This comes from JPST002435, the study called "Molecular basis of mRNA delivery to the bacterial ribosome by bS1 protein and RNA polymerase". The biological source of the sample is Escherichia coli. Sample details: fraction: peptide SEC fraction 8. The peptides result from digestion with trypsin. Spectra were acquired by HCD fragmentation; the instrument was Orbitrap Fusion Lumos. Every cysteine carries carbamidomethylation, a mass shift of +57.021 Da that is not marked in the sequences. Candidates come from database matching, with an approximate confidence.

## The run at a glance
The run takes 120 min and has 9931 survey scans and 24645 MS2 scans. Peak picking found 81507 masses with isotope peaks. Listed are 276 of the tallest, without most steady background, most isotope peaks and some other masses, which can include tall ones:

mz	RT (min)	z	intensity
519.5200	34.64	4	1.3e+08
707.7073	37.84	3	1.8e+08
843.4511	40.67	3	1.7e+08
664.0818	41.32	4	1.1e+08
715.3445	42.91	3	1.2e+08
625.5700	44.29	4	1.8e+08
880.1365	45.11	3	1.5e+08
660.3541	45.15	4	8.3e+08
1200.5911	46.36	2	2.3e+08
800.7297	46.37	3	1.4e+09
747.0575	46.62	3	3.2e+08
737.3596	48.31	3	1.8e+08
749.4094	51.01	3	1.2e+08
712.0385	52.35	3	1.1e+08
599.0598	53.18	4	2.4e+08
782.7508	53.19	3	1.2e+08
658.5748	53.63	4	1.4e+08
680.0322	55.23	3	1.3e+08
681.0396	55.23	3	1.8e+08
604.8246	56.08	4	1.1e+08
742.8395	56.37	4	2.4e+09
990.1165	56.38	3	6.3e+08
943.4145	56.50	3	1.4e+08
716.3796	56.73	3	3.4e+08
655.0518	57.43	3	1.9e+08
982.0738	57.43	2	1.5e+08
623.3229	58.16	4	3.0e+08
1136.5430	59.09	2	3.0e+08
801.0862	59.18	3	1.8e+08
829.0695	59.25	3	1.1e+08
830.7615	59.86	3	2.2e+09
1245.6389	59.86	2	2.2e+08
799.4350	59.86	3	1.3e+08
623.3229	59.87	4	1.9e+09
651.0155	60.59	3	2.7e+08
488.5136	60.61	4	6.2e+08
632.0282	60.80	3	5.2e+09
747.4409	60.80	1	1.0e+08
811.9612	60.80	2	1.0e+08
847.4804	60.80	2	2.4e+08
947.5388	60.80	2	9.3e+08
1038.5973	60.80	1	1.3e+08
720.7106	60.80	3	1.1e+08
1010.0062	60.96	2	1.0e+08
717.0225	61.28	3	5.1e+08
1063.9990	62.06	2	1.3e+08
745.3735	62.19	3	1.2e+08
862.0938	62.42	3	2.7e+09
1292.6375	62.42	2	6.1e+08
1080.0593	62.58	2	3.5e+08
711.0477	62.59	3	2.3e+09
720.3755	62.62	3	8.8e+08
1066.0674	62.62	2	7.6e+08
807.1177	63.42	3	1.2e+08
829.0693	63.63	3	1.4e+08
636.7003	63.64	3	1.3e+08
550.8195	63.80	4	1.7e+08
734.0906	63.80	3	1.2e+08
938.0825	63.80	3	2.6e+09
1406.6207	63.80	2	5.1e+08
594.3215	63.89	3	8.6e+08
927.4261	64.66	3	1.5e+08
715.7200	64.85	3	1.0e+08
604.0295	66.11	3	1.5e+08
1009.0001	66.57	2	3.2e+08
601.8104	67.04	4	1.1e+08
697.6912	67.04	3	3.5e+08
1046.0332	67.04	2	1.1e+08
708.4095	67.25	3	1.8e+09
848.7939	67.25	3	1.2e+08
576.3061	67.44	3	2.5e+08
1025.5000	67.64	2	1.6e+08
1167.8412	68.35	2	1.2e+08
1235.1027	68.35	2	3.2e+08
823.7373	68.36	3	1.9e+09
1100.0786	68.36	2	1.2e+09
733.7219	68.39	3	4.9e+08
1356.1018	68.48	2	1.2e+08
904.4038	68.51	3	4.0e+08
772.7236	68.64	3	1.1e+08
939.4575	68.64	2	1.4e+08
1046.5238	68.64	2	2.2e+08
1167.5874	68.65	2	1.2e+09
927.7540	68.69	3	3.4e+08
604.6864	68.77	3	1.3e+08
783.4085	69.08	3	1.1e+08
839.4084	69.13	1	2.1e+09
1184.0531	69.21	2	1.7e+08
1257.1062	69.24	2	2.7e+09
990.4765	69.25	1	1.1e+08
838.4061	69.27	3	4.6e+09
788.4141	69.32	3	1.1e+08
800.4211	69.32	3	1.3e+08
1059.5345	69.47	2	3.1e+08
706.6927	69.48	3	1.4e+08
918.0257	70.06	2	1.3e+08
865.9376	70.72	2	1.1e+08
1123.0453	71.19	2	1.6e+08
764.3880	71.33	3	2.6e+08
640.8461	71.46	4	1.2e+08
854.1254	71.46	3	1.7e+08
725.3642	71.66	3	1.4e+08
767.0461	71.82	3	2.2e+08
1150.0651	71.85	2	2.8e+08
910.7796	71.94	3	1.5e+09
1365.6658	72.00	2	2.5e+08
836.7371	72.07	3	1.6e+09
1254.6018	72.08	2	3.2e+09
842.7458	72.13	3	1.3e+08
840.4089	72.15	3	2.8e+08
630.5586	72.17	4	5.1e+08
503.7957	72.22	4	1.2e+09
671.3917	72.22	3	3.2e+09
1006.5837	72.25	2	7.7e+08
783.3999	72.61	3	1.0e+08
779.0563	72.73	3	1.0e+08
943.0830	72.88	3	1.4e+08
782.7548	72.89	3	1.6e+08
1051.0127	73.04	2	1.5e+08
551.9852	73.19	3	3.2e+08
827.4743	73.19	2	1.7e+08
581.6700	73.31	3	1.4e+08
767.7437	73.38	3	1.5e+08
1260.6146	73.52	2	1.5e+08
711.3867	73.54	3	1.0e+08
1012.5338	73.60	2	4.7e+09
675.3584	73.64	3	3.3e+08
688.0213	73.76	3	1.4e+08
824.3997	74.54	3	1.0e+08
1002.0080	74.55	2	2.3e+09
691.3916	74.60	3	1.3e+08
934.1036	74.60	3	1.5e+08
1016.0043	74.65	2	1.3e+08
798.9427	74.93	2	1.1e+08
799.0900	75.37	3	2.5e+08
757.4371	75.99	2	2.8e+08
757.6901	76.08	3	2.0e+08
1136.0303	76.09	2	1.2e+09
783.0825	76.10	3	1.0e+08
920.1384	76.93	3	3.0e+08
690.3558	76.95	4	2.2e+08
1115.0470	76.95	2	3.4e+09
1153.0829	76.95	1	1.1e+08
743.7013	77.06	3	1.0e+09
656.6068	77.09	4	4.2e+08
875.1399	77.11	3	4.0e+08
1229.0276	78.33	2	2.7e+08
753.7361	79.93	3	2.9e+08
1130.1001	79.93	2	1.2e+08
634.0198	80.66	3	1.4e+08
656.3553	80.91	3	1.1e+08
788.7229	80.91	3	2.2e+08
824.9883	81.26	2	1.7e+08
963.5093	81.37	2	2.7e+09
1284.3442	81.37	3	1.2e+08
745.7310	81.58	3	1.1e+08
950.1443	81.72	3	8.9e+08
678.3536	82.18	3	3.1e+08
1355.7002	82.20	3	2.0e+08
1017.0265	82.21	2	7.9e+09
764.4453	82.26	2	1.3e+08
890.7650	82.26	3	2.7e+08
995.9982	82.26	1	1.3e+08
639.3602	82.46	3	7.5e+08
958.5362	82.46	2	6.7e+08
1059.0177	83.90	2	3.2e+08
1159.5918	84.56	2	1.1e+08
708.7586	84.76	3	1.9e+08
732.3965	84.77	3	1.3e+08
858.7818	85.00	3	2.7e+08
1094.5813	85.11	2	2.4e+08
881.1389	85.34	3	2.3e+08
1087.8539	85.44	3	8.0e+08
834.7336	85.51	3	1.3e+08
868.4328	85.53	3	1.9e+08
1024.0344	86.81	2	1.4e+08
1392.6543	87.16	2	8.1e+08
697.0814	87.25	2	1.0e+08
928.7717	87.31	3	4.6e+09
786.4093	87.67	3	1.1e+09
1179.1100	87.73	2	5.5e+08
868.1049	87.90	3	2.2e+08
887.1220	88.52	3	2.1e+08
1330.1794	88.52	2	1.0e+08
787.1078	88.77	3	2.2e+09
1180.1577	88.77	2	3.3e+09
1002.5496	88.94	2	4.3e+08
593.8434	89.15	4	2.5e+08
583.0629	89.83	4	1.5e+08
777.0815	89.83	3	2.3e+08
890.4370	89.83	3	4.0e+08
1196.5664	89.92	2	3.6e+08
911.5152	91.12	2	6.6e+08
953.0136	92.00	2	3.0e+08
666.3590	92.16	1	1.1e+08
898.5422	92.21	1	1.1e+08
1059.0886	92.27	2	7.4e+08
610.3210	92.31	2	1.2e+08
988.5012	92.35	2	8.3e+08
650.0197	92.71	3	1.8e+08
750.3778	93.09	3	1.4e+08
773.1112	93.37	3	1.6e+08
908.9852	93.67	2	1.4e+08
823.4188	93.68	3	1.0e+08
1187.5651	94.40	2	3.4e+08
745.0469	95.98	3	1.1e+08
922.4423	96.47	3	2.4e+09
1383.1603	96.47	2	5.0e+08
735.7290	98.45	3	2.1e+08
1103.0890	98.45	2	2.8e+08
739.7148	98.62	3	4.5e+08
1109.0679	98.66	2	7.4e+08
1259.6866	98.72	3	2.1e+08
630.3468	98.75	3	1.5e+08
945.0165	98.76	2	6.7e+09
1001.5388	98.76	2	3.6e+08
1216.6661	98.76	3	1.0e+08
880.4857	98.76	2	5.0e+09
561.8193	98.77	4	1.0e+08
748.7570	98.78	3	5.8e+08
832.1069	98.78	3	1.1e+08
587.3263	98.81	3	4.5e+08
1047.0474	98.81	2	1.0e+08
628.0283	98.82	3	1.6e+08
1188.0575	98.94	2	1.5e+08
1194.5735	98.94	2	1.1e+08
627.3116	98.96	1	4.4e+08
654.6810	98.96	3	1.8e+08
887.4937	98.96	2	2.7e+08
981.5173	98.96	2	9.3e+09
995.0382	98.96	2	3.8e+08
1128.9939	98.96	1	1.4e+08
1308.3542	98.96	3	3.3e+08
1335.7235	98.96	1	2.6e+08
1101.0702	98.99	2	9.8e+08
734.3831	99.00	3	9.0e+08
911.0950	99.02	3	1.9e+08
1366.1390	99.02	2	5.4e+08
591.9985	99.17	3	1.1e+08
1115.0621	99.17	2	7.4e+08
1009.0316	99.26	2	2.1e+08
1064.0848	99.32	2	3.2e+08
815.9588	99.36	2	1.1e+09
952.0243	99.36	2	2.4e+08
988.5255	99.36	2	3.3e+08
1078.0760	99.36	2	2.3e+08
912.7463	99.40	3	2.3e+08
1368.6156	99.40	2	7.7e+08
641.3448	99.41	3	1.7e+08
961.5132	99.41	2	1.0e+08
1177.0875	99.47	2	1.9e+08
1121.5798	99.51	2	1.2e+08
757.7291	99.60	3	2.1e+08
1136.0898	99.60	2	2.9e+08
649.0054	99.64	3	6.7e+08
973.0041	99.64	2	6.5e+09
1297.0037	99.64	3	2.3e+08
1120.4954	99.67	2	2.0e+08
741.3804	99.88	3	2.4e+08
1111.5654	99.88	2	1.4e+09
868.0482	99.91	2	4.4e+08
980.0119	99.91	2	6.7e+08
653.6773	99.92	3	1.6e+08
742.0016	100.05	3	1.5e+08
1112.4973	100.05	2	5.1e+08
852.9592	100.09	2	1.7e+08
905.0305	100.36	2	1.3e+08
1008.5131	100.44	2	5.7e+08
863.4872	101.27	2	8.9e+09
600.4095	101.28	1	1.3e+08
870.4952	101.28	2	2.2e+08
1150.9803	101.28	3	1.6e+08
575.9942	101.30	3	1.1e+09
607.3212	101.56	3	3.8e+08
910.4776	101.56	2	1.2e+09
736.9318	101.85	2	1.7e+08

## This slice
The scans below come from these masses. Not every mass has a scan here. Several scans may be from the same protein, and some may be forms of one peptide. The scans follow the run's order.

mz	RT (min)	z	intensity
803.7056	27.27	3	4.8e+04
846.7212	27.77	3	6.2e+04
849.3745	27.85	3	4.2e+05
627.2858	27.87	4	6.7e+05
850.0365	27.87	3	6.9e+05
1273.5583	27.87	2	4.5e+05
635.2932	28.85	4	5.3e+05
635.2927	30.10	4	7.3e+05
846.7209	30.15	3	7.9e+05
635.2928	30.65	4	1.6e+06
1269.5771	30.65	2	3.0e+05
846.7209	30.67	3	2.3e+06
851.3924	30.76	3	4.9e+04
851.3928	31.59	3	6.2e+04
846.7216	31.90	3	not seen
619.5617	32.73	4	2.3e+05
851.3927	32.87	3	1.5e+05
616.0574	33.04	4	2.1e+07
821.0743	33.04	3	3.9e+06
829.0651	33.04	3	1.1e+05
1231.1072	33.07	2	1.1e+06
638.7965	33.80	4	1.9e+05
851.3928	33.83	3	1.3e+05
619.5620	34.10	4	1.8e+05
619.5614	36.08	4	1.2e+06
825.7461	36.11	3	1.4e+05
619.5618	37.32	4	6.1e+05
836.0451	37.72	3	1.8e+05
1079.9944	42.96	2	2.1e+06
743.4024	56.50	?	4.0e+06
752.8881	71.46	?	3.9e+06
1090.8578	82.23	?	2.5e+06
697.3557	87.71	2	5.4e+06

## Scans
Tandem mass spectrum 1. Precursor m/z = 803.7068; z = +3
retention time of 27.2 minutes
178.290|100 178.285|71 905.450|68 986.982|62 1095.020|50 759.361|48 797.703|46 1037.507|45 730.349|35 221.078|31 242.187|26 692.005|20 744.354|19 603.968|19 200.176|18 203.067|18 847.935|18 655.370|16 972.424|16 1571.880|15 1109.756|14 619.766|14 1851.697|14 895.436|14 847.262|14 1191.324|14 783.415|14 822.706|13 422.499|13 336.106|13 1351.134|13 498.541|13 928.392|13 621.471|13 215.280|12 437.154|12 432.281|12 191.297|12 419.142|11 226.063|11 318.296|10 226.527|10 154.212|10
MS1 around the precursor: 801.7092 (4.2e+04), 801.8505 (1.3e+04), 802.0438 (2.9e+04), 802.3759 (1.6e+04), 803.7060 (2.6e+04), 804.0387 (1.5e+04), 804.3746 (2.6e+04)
Assigned peaks: 221.08 y2; 336.11 y3; 437.15 y4; 655.37 b5; 783.42 b15++; 847.94 b16++; 905.45 b17++; 986.98 b18++; 1037.51 b19++; 1095.02 b20++; 203.07 y2-H2O; 419.14 y4-H2O; 797.70 p-H2O+++
Peptide matches: {"RFHTLSGGKPQVEGAEDYTDSD": "probable"}
From: Macrodomain Ori protein (maoP, P0ADN4)

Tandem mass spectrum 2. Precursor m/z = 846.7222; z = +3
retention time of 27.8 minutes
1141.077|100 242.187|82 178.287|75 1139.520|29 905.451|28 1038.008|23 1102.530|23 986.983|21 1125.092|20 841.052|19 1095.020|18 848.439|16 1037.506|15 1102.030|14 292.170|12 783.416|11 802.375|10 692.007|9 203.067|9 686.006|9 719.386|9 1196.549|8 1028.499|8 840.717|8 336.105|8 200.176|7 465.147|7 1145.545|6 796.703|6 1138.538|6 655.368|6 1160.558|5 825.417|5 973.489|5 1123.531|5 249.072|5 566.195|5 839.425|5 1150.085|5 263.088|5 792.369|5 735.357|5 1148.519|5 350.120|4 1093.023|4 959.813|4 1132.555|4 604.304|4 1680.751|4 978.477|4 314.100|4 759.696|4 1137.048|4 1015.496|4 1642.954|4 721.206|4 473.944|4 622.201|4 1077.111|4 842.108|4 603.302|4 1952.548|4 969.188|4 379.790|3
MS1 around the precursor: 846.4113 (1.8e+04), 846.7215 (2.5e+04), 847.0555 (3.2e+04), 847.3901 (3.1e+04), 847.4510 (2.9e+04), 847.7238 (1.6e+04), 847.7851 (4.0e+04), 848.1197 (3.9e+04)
Assigned peaks: nothing assigned
Peptide matches: no reliable match

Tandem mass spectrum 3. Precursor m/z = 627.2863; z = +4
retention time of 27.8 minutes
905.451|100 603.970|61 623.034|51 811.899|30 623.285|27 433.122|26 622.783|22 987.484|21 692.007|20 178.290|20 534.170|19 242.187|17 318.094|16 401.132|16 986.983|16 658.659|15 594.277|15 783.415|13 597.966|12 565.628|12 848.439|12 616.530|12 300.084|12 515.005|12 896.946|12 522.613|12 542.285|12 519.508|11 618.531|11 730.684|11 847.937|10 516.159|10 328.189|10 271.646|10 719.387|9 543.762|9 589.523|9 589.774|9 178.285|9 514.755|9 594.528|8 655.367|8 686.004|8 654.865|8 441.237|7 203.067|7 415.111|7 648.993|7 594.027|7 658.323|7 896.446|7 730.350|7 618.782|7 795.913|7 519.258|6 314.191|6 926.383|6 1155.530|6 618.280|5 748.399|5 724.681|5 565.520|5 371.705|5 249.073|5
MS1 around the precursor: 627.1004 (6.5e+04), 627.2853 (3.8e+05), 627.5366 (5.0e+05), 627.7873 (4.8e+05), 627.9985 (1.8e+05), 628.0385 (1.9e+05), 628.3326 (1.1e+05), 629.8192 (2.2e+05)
Assigned peaks: 249.07 y2; 318.09 y3; 433.12 y4; 534.17 y5; 926.38 y18++; 441.24 b3; 542.29 b4; 271.65 b4++; 655.37 b5; 328.19 b5++; 371.71 b6++; 654.87 b12++; 719.39 b13++; 783.42 b15++; 522.61 b15+++; 847.94 b16++; 565.63 b16+++; 905.45 b17++; 603.97 b17+++; 986.98 b18++; 658.32 b18+++; 692.01 b19+++; 730.35 b20+++; 300.08 y3-H2O; 415.11 y4-H2O; 516.16 y5-H2O; 896.45 b17-H2O++; 896.95 b17-NH3++; 622.78 p-H2O++++; 623.03 p-NH3++++; 401.13 TDS[Dehydrated]D internal; 623.29 p-NH3++++ iso1; 658.66 b18+++ iso1; 730.68 b20+++ iso1; 848.44 b16++ iso1; 987.48 b18++ iso1
Peptide matches: {"RFHTLSGGKPQVEGAEDYTDS[Dehydrated]DD": "uncertain", "RFHTLSGGKPQVEGAEDYTD[Dehydrated]SDD": "outside chance", "RFHTLSGGKPQVEGAEDYTDSD[Dehydrated]D": "outside chance", "RFHTLSGGKPQVEGAEDYTDSDD[Dehydrated]": "outside chance"}
The fragments leave the site open.
From: Macrodomain Ori protein (maoP, P0ADN4)

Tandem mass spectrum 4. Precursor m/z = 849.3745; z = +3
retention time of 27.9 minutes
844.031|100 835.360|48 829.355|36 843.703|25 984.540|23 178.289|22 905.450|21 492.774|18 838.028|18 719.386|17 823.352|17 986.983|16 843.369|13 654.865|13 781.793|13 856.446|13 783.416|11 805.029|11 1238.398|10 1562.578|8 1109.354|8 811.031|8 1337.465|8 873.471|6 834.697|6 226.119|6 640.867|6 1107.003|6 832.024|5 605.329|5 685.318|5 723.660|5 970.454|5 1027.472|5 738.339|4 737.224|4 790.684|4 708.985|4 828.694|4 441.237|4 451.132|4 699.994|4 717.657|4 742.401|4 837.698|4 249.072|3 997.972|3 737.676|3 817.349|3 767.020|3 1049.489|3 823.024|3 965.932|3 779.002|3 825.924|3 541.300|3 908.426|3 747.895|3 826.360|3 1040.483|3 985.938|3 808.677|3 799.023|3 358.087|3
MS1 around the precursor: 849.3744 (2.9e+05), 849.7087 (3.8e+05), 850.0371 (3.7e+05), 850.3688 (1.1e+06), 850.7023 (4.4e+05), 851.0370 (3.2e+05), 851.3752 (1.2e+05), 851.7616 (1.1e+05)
Relative to scan 1, this peptide measures about 137.00 Da heavier. Recurring here: that scan's b15++, b17++ and b18++. Shifted by that mass: scan 1's y2 to 358.09 (y3 here).
Assigned peaks: 358.09 y3; 737.22 y6; 1109.35 y10; 1238.40 y11; 1337.47 y12; 1562.58 y14; 441.24 b3; 742.40 b6; 856.45 b8; 984.54 b9; 492.77 b9++; 541.30 b10++; 605.33 b11++; 654.87 b12++; 719.39 b13++; 747.90 b14++; 783.42 b15++; 905.45 b17++; 986.98 b18++; 843.37 p-H2O+++; 843.70 p-NH3+++
Peptide matches: {"RFHTLSGGKPQVEGAEDYTDSDD with a sodium ion in place of a proton (+21.982 Da); the site is not settled": "probable"}
From: Macrodomain Ori protein (maoP, P0ADN4)

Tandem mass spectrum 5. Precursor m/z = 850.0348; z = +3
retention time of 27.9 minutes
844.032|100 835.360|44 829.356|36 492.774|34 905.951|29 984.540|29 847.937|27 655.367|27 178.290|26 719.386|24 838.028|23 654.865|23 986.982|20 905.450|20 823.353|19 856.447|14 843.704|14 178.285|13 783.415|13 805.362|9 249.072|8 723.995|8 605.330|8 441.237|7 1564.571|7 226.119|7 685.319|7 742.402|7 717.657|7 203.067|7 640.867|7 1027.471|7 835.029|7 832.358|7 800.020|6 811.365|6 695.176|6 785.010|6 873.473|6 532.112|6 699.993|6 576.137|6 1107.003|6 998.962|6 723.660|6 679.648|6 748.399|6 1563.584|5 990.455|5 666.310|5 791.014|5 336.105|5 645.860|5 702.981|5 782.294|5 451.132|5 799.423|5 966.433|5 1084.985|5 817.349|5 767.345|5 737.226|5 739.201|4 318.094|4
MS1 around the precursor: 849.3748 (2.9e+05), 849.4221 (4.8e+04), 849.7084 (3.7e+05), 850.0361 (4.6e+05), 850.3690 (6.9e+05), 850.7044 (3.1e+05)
Assigned peaks: nothing assigned
Peptide matches: none found

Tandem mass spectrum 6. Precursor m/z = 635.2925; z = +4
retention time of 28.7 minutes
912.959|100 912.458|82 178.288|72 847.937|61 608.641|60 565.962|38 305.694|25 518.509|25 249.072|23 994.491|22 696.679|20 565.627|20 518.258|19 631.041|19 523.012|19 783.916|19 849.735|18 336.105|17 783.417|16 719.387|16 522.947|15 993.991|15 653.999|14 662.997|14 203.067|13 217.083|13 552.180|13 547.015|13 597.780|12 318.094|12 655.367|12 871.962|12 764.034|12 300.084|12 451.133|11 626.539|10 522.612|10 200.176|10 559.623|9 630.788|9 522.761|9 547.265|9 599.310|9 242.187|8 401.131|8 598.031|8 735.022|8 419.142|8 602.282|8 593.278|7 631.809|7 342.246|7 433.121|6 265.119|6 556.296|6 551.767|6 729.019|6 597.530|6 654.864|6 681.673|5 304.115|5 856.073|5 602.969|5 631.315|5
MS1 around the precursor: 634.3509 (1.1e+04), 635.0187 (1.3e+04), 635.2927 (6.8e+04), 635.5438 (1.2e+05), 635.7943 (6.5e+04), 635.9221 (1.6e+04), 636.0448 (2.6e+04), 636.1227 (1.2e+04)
Assigned peaks: nothing assigned
Peptide matches: unidentified

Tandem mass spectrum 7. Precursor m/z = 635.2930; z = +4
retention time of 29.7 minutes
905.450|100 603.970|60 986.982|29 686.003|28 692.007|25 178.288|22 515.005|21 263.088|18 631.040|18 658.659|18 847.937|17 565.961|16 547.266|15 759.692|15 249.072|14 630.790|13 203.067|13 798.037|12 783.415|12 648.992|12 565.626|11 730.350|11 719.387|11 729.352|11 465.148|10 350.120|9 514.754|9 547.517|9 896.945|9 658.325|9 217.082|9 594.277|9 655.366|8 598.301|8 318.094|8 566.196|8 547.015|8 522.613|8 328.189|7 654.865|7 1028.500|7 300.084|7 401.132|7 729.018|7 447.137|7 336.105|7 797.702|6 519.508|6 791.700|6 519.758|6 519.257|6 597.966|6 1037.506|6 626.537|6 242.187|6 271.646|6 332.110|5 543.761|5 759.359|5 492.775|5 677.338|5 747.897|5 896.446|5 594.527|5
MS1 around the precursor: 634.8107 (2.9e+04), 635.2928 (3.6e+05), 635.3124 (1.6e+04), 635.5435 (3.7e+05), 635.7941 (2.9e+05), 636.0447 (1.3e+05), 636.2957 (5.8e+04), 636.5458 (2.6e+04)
Assigned peaks: nothing assigned
Peptide matches: no peptide assigned

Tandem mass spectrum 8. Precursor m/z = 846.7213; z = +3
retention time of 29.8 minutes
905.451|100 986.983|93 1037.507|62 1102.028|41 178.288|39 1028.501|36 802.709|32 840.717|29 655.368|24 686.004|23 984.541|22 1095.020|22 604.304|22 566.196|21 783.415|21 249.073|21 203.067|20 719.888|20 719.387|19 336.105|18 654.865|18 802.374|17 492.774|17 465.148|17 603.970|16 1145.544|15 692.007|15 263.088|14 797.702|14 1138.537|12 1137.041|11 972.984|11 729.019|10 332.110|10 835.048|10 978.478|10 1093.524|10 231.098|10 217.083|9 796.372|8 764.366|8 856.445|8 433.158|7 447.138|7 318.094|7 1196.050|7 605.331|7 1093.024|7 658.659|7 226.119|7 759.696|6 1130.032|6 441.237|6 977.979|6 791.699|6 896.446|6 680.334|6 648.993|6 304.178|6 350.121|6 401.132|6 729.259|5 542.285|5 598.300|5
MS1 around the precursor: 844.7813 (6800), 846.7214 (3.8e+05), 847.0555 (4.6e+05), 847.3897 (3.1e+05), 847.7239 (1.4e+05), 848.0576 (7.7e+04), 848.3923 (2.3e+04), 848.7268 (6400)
Assigned peaks: nothing assigned
Peptide matches: no confident match

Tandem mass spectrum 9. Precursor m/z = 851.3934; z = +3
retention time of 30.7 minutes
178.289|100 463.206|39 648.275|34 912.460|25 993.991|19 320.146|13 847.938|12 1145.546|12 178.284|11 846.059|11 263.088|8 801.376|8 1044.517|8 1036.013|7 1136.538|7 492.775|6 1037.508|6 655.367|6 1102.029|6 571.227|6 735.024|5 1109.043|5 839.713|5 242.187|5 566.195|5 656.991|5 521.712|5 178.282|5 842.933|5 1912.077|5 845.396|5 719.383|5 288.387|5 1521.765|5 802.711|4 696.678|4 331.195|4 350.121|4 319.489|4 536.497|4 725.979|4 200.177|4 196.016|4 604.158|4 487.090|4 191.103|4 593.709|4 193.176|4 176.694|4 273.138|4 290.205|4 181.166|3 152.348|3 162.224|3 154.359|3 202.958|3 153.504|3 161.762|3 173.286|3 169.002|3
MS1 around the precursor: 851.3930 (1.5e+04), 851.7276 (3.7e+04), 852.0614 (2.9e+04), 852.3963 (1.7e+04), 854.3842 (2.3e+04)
Assigned peaks: nothing assigned
Peptide matches: no reliable match

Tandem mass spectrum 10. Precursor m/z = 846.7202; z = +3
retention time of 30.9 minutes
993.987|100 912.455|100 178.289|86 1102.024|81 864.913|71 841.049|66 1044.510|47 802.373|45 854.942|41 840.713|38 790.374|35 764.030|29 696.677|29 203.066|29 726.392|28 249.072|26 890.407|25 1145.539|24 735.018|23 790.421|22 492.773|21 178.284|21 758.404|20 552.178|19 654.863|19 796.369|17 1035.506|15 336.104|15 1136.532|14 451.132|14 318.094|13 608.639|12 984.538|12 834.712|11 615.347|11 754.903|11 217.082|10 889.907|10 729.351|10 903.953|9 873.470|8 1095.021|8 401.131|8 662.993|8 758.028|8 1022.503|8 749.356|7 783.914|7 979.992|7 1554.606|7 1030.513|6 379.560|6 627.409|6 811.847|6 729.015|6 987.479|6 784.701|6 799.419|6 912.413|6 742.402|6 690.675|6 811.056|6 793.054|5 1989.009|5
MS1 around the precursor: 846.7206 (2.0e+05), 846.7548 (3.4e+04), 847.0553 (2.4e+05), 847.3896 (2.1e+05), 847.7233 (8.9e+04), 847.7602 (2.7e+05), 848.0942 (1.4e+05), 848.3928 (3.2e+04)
Compared with scan 4, this peptide measures about 7.96 Da lighter. Recurring here: that scan's b6, b9, b9++ and b12++. Shifted by that mass: scan 4's y14 to 1554.61.
Assigned peaks: 249.07 y2; 336.10 y3; 451.13 y4; 552.18 y5; 1554.61 y14; 742.40 b6; 799.42 b7; 984.54 b9; 492.77 b9++; 654.86 b12++; 726.39 b13++; 754.90 b14++; 790.42 b15++; 854.94 b16++; 912.46 b17++; 993.99 b18++; 1044.51 b19++; 1102.02 b20++; 1145.54 b21++; 318.09 y3-H2O; 1035.51 b19-H2O++; 1136.53 b21-H2O++; 840.71 p-H2O+++; 841.05 p-NH3+++; 203.07 DS internal; 217.08 TD internal
Peptide matches: {"RFHTLSGGKPQVE[Methyl]GAEDYTDSDD": "probable"}
From: Macrodomain Ori protein (maoP, P0ADN4)

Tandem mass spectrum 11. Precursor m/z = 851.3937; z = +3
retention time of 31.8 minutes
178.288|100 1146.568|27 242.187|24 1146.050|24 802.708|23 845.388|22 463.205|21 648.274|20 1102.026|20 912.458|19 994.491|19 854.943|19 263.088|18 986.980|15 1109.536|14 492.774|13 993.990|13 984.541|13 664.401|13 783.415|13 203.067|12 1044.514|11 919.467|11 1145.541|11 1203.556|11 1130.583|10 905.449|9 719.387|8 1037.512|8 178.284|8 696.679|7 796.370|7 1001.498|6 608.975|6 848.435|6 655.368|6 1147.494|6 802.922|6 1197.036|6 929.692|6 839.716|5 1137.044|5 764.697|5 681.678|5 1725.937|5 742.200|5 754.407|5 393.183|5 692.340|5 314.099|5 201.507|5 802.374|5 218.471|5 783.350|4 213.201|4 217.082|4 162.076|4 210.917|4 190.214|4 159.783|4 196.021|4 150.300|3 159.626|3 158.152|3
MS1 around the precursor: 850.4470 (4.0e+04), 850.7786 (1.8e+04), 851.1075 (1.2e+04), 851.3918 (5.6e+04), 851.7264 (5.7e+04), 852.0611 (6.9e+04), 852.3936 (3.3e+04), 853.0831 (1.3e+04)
Assigned peaks: nothing assigned
Peptide matches: unidentified

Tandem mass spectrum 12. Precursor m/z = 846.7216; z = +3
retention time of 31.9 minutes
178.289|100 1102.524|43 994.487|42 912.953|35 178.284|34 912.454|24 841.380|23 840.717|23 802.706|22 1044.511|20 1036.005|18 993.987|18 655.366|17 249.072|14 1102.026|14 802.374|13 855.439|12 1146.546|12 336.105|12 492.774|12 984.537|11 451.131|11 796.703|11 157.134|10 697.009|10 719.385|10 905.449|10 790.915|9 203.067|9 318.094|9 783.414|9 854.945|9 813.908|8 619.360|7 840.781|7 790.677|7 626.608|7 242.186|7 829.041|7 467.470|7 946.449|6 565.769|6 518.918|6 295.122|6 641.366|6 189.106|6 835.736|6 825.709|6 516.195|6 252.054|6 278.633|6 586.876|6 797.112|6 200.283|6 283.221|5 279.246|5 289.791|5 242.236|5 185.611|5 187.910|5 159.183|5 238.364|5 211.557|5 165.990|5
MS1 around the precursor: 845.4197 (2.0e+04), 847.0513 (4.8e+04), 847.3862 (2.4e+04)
Assigned peaks: 249.07 y2; 336.11 y3; 451.13 y4; 655.37 b5; 984.54 b9; 492.77 b9++; 719.39 b13++; 783.41 b15++; 854.95 b16++; 912.45 b17++; 993.99 b18++; 1044.51 b19++; 1102.03 b20++; 318.09 y3-H2O; 1036.01 b19-NH3++; 840.72 p-H2O+++; 912.95 b17++ iso1; 994.49 b18++ iso1
Peptide matches: {"RFHTLSGGKPQVEGAE[Methyl]DYTDSDD": "outside chance"}
From: Macrodomain Ori protein (maoP, P0ADN4), if the peptide is right

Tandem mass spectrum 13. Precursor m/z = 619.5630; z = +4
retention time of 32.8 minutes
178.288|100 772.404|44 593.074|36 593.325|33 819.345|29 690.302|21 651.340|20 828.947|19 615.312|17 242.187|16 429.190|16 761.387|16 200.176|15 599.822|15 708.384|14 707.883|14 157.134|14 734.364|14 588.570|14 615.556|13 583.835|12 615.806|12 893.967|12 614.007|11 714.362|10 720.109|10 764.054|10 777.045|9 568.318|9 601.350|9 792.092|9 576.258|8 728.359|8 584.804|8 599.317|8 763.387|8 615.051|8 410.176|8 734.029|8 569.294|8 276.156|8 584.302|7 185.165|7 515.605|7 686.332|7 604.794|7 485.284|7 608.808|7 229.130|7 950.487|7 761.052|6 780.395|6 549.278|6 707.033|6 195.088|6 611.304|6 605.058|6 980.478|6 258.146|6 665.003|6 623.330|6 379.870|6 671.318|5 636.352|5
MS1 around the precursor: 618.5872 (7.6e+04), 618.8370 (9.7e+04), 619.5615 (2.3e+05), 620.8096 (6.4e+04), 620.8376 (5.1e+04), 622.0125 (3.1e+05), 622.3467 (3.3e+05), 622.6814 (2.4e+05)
Assigned peaks: nothing assigned
Peptide matches: no peptide assigned

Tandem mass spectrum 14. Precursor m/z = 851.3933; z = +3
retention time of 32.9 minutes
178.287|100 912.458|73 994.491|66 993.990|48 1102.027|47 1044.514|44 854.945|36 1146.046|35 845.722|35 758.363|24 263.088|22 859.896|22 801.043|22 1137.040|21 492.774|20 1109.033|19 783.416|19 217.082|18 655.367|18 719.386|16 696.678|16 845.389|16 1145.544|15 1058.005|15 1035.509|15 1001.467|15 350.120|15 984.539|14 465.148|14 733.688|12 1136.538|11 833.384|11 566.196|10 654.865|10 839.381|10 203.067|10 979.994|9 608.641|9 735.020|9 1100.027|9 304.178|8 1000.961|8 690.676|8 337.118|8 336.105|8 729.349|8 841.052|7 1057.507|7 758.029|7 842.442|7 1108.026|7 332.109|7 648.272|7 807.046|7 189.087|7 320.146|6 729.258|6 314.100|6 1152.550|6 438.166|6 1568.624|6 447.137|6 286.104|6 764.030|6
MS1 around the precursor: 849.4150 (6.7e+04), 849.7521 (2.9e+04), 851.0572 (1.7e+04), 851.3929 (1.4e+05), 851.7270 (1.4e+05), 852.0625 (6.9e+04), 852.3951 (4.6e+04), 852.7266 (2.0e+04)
Assigned peaks: nothing assigned
Peptide matches: unassigned

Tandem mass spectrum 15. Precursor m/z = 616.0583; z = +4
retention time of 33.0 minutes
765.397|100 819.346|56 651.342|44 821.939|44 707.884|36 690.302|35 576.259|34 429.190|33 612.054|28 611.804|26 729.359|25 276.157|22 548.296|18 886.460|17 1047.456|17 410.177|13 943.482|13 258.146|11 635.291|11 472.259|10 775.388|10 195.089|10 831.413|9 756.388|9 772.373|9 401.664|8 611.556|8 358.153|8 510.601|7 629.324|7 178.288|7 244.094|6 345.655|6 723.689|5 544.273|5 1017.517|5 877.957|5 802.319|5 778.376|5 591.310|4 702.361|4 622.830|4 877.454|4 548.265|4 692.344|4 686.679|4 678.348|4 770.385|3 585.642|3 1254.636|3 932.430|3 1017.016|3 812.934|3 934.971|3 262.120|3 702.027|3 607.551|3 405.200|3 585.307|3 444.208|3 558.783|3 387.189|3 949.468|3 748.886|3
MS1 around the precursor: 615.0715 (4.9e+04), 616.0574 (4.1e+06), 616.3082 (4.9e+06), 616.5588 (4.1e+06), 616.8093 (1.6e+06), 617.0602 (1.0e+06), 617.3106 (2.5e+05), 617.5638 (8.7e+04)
Assigned peaks: 276.16 y2; 405.20 y3; 635.29 y5; 831.41 y7; 558.78 y9++; 622.83 y10++; 651.34 y11++; 707.88 y12++; 472.26 y12+++; 765.40 y13++; 510.60 y13+++; 821.94 y14++; 548.30 y14+++; 886.46 y15++; 591.31 y15+++; 943.48 y16++; 629.32 y16+++; 1017.02 y17++; 678.35 y17+++; 702.03 y18+++; 756.39 y19+++; 775.39 y20+++; 195.09 b2; 358.15 b3; 429.19 b4; 576.26 b5; 690.30 b6; 345.66 b6++; 819.35 b7; 410.18 b7++; 932.43 b8; 1047.46 b9; 544.27 b14+++; 729.36 b19+++; 772.37 b20+++; 258.15 y2-H2O; 387.19 y3-H2O; 812.93 y14-H2O++; 877.45 y15-H2O++; 934.97 y16-NH3++; 802.32 b7-NH3; 401.66 b7-NH3++; 548.27 a5; 611.56 p-H2O++++; 611.80 p-NH3++++; 244.09 NE internal; 262.12 FN internal; 612.05 p-NH3++++ iso1; 702.36 y18+++ iso1; 877.96 y15-H2O++ iso1; 1017.52 y17++ iso1
Peptide matches: {"HGYAFNELDLGKREPVTEEEK": "secure"}
From: Macrodomain Ori protein (maoP, P0ADN4)

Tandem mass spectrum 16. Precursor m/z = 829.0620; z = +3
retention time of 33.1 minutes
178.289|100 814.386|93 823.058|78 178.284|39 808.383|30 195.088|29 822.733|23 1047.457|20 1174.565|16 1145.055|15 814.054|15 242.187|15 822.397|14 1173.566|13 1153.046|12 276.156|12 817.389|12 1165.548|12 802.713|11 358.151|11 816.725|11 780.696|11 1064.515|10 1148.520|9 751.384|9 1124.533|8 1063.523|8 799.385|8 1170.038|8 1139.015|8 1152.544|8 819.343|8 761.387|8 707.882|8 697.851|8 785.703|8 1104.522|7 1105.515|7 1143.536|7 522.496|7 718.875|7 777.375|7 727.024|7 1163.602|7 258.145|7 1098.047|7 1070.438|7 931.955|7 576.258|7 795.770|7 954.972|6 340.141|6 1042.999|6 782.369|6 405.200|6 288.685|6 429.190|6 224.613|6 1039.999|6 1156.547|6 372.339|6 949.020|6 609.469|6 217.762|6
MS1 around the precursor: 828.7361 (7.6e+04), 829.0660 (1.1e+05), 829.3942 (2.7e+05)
Compared with scan 15, this peptide measures about 23.96 Da heavier. The peaks in common include scan 15's b2, b3, b4, b5, b7, b9, y2 and y3. Moved by the same mass, divided by the ion's charge: that scan's y13++ to 777.38.
Assigned peaks: 276.16 y2; 405.20 y3; 777.38 y13++; 1064.52 y18++; 1174.57 y20++; 195.09 b2; 358.15 b3; 429.19 b4; 576.26 b5; 819.34 b7; 1047.46 b9; 751.38 b13++; 1105.52 b19++; 1170.04 b20++; 258.15 y2-H2O; 814.39 y7-NH3; 1165.55 y20-H2O++; 340.14 b3-H2O; 823.06 p-H2O+++
Peptide matches: {"HGYAFNELDLGKREPVTEEEK and an aluminium ion in place of three protons (+23.958 Da), position not fixed by the fragments": "probable"}
From: Macrodomain Ori protein (maoP, P0ADN4)

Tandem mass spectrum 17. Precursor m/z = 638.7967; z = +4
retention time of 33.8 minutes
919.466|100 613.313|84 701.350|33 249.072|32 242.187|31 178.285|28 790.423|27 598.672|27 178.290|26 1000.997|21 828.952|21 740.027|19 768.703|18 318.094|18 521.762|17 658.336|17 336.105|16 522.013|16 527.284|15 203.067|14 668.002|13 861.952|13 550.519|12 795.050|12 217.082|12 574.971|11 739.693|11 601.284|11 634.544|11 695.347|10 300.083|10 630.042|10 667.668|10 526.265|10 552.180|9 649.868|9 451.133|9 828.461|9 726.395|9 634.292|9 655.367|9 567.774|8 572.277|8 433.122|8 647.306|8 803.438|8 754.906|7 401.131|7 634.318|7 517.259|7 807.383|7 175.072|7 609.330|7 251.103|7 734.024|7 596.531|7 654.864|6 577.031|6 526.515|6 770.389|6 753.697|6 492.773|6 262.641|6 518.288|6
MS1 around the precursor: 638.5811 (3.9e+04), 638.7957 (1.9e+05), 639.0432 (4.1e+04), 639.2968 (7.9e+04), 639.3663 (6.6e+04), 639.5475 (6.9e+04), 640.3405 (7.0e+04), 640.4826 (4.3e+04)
Relative to scan 10, the neutral mass is about 14.02 Da heavier. The peaks in common include that scan's b12++, b13++, b14++, b15++, y2, y3, y4 and y5. Shifted by that mass, divided by the ion's charge: scan 10's b16++ to 861.95, b17++ to 919.47, b18++ to 1001.00.
Assigned peaks: 249.07 y2; 336.11 y3; 451.13 y4; 552.18 y5; 655.37 b5; 492.77 b9++; 654.86 b12++; 726.40 b13++; 754.91 b14++; 790.42 b15++; 527.28 b15+++; 861.95 b16++; 574.97 b16+++; 919.47 b17++; 613.31 b17+++; 1001.00 b18++; 667.67 b18+++; 701.35 b19+++; 739.69 b20+++; 768.70 b21+++; 318.09 y3-H2O; 433.12 y4-H2O; 262.64 b4-H2O++; 634.29 p-H2O++++; 634.54 p-NH3++++; 175.07 DS-CO internal; 203.07 DS internal; 217.08 TD internal; 668.00 b18+++ iso1; 740.03 b20+++ iso1
Peptide matches: {"RFHTLSGGKPQVE[Methyl]GAE[Methyl]DYTDSDD": "probable"}
From: Macrodomain Ori protein (maoP, P0ADN4)

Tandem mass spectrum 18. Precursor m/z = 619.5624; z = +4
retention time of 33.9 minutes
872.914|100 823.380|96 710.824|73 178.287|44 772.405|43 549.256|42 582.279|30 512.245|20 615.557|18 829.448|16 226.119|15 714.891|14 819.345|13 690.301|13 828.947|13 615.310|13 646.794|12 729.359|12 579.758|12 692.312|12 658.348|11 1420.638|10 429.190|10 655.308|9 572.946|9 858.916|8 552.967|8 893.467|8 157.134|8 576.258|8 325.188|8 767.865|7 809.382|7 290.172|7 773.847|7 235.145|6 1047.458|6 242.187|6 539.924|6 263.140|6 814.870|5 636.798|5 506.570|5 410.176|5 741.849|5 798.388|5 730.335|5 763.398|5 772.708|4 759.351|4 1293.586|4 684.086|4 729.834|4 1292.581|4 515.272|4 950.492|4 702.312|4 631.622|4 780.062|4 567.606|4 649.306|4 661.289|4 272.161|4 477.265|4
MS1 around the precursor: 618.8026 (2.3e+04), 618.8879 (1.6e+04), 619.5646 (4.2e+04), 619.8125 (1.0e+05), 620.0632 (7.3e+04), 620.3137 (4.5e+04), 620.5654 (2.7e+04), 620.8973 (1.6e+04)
Relative to scan 15, the neutral mass is about 14.02 Da heavier. Shared peaks include that scan's b4, b5, b6, b7, b7++, b9 and b19+++. Moved by the same mass, divided by the ion's charge: scan 15's y2 to 290.17, y5 to 649.31, y11++ to 658.35, y12++ to 714.89, y13++ to 772.41.
Assigned peaks: 290.17 y2; 649.31 y5; 658.35 y11++; 714.89 y12++; 772.41 y13++; 515.27 y13+++; 828.95 y14++; 552.97 y14+++; 893.47 y15++; 950.49 y16++; 780.06 y20+++; 429.19 b4; 576.26 b5; 690.30 b6; 819.35 b7; 410.18 b7++; 1047.46 b9; 729.36 b19+++; 272.16 y2-H2O; 763.40 y13-H2O++; 615.31 p-NH3++++; 615.56 p-NH3++++ iso1; 829.45 y14++ iso1
Peptide matches: {"HGYAFNELDLGKREPVTEEE[Methyl]K": "probable"}
From: Macrodomain Ori protein (maoP, P0ADN4)

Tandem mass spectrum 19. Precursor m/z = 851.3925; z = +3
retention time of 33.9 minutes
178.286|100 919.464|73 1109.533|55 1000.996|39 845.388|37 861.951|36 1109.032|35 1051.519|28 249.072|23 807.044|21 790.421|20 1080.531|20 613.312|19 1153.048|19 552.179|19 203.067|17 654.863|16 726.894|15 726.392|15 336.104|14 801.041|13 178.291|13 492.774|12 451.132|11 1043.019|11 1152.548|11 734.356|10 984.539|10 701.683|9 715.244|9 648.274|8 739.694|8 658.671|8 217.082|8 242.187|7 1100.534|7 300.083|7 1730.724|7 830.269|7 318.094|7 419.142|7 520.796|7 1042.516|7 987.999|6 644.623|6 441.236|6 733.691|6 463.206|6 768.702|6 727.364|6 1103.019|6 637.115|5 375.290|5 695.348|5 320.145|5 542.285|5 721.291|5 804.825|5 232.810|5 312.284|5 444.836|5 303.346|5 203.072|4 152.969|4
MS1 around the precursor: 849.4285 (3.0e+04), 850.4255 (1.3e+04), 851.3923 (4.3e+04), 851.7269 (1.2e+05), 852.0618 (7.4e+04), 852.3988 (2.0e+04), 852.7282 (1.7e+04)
The same neutral mass as scan 17, in a different charge state and at about the same time. Shared peaks include that scan's b15++, b16++, b17++, b18++, y2, y3, y4 and y5.
Assigned peaks: 249.07 y2; 336.10 y3; 451.13 y4; 552.18 y5; 715.24 y6; 830.27 y7; 441.24 b3; 542.29 b4; 984.54 b9; 492.77 b9++; 654.86 b12++; 726.39 b13++; 790.42 b15++; 861.95 b16++; 919.46 b17++; 1001.00 b18++; 1051.52 b19++; 1109.03 b20++; 1152.55 b21++; 318.09 y3-H2O; 1042.52 b19-H2O++; 845.39 p-H2O+++; 203.07 DS internal; 217.08 TD internal; 419.14 TDSD internal; 726.89 b13++ iso1; 1043.02 b19-H2O++ iso1; 1109.53 b20++ iso1; 1153.05 b21++ iso1
Peptide matches: {"RFHTLSGGKPQVE[Methyl]GAE[Methyl]DYTDSDD": "probable"}
From: Macrodomain Ori protein (maoP, P0ADN4)

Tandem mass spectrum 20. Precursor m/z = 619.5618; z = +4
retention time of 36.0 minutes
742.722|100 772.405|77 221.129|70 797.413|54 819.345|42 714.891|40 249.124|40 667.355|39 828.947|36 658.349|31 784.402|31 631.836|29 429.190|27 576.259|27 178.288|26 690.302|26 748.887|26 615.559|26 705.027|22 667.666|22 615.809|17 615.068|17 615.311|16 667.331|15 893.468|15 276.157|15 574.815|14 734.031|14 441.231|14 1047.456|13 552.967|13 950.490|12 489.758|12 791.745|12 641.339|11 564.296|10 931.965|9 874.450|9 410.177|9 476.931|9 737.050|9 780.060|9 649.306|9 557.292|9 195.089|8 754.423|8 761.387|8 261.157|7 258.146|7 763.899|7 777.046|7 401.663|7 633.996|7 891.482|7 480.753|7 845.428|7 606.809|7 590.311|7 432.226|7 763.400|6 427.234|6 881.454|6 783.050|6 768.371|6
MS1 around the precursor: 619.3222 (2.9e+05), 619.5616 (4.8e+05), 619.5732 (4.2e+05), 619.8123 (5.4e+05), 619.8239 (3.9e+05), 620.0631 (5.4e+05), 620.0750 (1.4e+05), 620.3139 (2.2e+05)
Assigned peaks: 276.16 y2; 649.31 y5; 845.43 y7; 658.35 y11++; 714.89 y12++; 476.93 y12+++; 772.41 y13++; 828.95 y14++; 552.97 y14+++; 893.47 y15++; 950.49 y16++; 634.00 y16+++; 780.06 y20+++; 195.09 b2; 429.19 b4; 576.26 b5; 690.30 b6; 819.35 b7; 410.18 b7++; 1047.46 b9; 734.03 b19+++; 777.05 b20+++; 258.15 y2-H2O; 763.40 y13-H2O++; 763.90 y13-NH3++; 401.66 b7-NH3++; 615.31 p-NH3++++; 615.56 p-NH3++++ iso1; 615.81 p-NH3++++ iso2
Peptide matches: {"HGYAFNELDLGKREPVTE[Methyl]EEK": "uncertain", "HGYAFNELDLGKREPVTEE[Methyl]EK": "uncertain"}
The fragments leave the site open.
From: Macrodomain Ori protein (maoP, P0ADN4)

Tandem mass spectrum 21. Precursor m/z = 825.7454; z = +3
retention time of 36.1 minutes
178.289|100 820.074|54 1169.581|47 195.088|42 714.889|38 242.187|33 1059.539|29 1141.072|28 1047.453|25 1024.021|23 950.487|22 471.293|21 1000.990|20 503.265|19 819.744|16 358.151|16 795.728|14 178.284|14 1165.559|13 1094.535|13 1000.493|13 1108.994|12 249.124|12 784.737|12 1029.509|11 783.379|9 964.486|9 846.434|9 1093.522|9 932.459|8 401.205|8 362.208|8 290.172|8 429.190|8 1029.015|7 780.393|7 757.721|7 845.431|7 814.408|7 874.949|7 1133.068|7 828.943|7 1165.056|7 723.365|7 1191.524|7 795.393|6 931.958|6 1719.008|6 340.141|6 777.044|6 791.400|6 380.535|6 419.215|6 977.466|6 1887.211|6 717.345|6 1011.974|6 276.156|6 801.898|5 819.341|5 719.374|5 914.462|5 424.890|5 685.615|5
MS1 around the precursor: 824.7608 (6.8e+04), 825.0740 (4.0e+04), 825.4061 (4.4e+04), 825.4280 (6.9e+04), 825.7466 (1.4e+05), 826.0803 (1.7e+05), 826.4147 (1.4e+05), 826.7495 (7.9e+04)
Same neutral mass as scan 18, in a different charge state, but 2 min later. Recurring here: scan 18's b4, b7, b9, y2, y12++, y14++ and y16++.
Assigned peaks: 290.17 y2; 419.22 y3; 845.43 y7; 714.89 y12++; 828.94 y14++; 950.49 y16++; 1024.02 y17++; 1059.54 y18++; 1141.07 y19++; 1169.58 y20++; 195.09 b2; 358.15 b3; 429.19 b4; 819.34 b7; 1047.45 b9; 964.49 b17++; 1029.02 b18++; 1093.52 b19++; 1165.06 b20++; 401.21 y3-H2O; 340.14 b3-H2O; 819.74 p-H2O+++; 820.07 p-NH3+++; 1029.51 b18++ iso1; 1165.56 b20++ iso1
Peptide matches: {"HGYAFNELDLGKREPVTEEE[Methyl]K": "favoured", "HGYAFNELDLGKREPVTEE[Methyl]EK": "outside chance"}
The fragments leave the site open.
From: Macrodomain Ori protein (maoP, P0ADN4)

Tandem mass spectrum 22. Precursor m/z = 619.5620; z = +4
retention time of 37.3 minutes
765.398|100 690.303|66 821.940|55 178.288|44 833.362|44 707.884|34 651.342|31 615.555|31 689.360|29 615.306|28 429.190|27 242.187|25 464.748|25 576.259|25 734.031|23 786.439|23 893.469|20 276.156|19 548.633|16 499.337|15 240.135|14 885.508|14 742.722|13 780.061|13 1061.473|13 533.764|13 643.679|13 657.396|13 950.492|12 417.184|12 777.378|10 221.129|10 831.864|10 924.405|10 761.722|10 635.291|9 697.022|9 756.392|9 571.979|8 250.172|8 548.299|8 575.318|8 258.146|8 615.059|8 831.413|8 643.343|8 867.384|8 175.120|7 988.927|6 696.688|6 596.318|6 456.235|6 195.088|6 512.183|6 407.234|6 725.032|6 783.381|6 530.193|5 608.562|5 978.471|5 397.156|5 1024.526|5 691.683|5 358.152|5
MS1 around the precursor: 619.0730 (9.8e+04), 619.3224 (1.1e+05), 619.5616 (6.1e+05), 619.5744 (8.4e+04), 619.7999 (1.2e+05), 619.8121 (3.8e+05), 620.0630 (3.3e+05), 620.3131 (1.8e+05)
Same precursor as scan 18, but 3 min later. A modification may sit on another residue here, which would move the fragments between the two sites. Recurring here: scan 18's b4, b5, b6, y15++, y16++ and y20+++.
Assigned peaks: 276.16 y2; 635.29 y5; 831.41 y7; 651.34 y11++; 707.88 y12++; 765.40 y13++; 821.94 y14++; 548.30 y14+++; 893.47 y15++; 950.49 y16++; 780.06 y20+++; 195.09 b2; 358.15 b3; 429.19 b4; 576.26 b5; 690.30 b6; 833.36 b7; 417.18 b7++; 1061.47 b9; 734.03 b19+++; 258.15 y2-H2O; 756.39 y13-H2O++; 615.06 p-H2O++++; 615.31 p-NH3++++; 548.63 y14+++ iso1; 615.56 p-NH3++++ iso1
Peptide matches: {"HGYAFNE[Methyl]LDLGKREPVTEEEK": "probable"}
From: Macrodomain Ori protein (maoP, P0ADN4)

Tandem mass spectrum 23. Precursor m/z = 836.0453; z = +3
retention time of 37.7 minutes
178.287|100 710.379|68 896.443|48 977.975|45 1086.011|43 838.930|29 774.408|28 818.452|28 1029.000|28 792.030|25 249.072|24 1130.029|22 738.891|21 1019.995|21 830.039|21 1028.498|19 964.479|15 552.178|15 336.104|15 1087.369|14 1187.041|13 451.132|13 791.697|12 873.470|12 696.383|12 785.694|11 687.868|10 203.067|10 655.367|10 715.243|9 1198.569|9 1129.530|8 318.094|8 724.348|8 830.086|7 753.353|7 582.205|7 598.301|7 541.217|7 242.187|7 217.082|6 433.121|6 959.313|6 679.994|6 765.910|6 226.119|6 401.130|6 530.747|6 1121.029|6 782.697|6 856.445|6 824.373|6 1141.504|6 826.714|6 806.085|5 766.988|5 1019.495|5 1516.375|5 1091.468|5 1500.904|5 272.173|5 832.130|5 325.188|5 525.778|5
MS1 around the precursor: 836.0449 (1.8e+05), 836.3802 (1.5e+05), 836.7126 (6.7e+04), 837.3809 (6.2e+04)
Relative to scan 10, this peptide measures about 32.02 Da lighter. The peaks in common include scan 10's y2, y3, y4 and y5. Moved by the same mass, divided by the ion's charge: that scan's b13++ to 710.38, b14++ to 738.89, b15++ to 774.41, b16++ to 838.93, b17++ to 896.44.
Assigned peaks: 249.07 y2; 336.10 y3; 451.13 y4; 552.18 y5; 715.24 y6; 959.31 y8; 1087.37 y10; 655.37 b5; 856.45 b8; 710.38 b13++; 738.89 b14++; 774.41 b15++; 838.93 b16++; 896.44 b17++; 977.98 b18++; 1028.50 b19++; 1086.01 b20++; 1129.53 b21++; 1187.04 b22++; 318.09 y3-H2O; 433.12 y4-H2O; 1019.50 b19-H2O++; 1020.00 b19-NH3++; 830.04 p-H2O+++; 203.07 DS internal; 217.08 TD internal; 226.12 PQ internal; 325.19 PQV internal; 1029.00 b19++ iso1; 1130.03 b21++ iso1
Peptide matches: {"RFHTLSGGKPQVE[Dehydrated]GAEDYTDSDD": "uncertain"}
From: Macrodomain Ori protein (maoP, P0ADN4), if the peptide is right

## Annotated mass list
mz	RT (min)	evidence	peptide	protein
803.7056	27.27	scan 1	RFHTLSGGKPQVEGAEDYTDSD	maoP
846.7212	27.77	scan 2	unlabelled	-
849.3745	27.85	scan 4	RFHTLSGGKPQVEGAEDYTDSDD, carrying a sodium ion in place of a proton (+21.982 Da) at an undetermined site	maoP
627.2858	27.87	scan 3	RFHTLSGGKPQVEGAEDYTDS[Dehydrated]DD (site uncertain)	maoP
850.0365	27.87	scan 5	unlabelled	-
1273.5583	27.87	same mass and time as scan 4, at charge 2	RFHTLSGGKPQVEGAEDYTDSDD with a sodium ion in place of a proton (+21.982 Da) (unlocalised)	maoP
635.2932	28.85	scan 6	unlabelled	-
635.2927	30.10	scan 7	unlabelled	-
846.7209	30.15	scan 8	unlabelled	-
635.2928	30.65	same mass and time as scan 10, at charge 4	RFHTLSGGKPQVE[Methyl]GAEDYTDSDD	maoP
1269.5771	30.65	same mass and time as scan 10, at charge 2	RFHTLSGGKPQVE[Methyl]GAEDYTDSDD	maoP
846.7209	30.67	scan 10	RFHTLSGGKPQVE[Methyl]GAEDYTDSDD	maoP
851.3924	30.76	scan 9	unlabelled	-
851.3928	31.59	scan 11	unlabelled	-
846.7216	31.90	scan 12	RFHTLSGGKPQVEGAE[Methyl]DYTDSDD (only a guess)	maoP, if the peptide is right
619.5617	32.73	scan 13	unlabelled	-
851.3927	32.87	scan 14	unlabelled	-
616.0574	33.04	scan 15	HGYAFNELDLGKREPVTEEEK	maoP
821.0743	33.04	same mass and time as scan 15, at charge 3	HGYAFNELDLGKREPVTEEEK	maoP
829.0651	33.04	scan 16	HGYAFNELDLGKREPVTEEEK and an aluminium ion in place of three protons (+23.958 Da), position not fixed by the fragments	maoP
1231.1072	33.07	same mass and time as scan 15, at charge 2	HGYAFNELDLGKREPVTEEEK	maoP
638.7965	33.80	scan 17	RFHTLSGGKPQVE[Methyl]GAE[Methyl]DYTDSDD	maoP
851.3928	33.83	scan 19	RFHTLSGGKPQVE[Methyl]GAE[Methyl]DYTDSDD	maoP
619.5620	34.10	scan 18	HGYAFNELDLGKREPVTEEE[Methyl]K	maoP
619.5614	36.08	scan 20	HGYAFNELDLGKREPVTE[Methyl]EEK (site uncertain)	maoP
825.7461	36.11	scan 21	HGYAFNELDLGKREPVTEEE[Methyl]K (site uncertain)	maoP
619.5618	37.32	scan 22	HGYAFNE[Methyl]LDLGKREPVTEEEK	maoP
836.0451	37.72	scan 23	RFHTLSGGKPQVE[Dehydrated]GAEDYTDSDD (uncertain)	maoP, if the peptide is right
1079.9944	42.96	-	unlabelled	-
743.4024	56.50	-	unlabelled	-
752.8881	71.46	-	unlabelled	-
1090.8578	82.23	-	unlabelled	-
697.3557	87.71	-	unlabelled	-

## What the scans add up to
- Scans 1, 3, 4, 10, 15, 16, 17, 18, 19, 20, 21 and 22: 3 peptides of Macrodomain Ori protein (maoP, P0ADN4). These scans cover residues 38-58 and 90-112 of its 112 residues. Scans 12 and 23 may belong here too.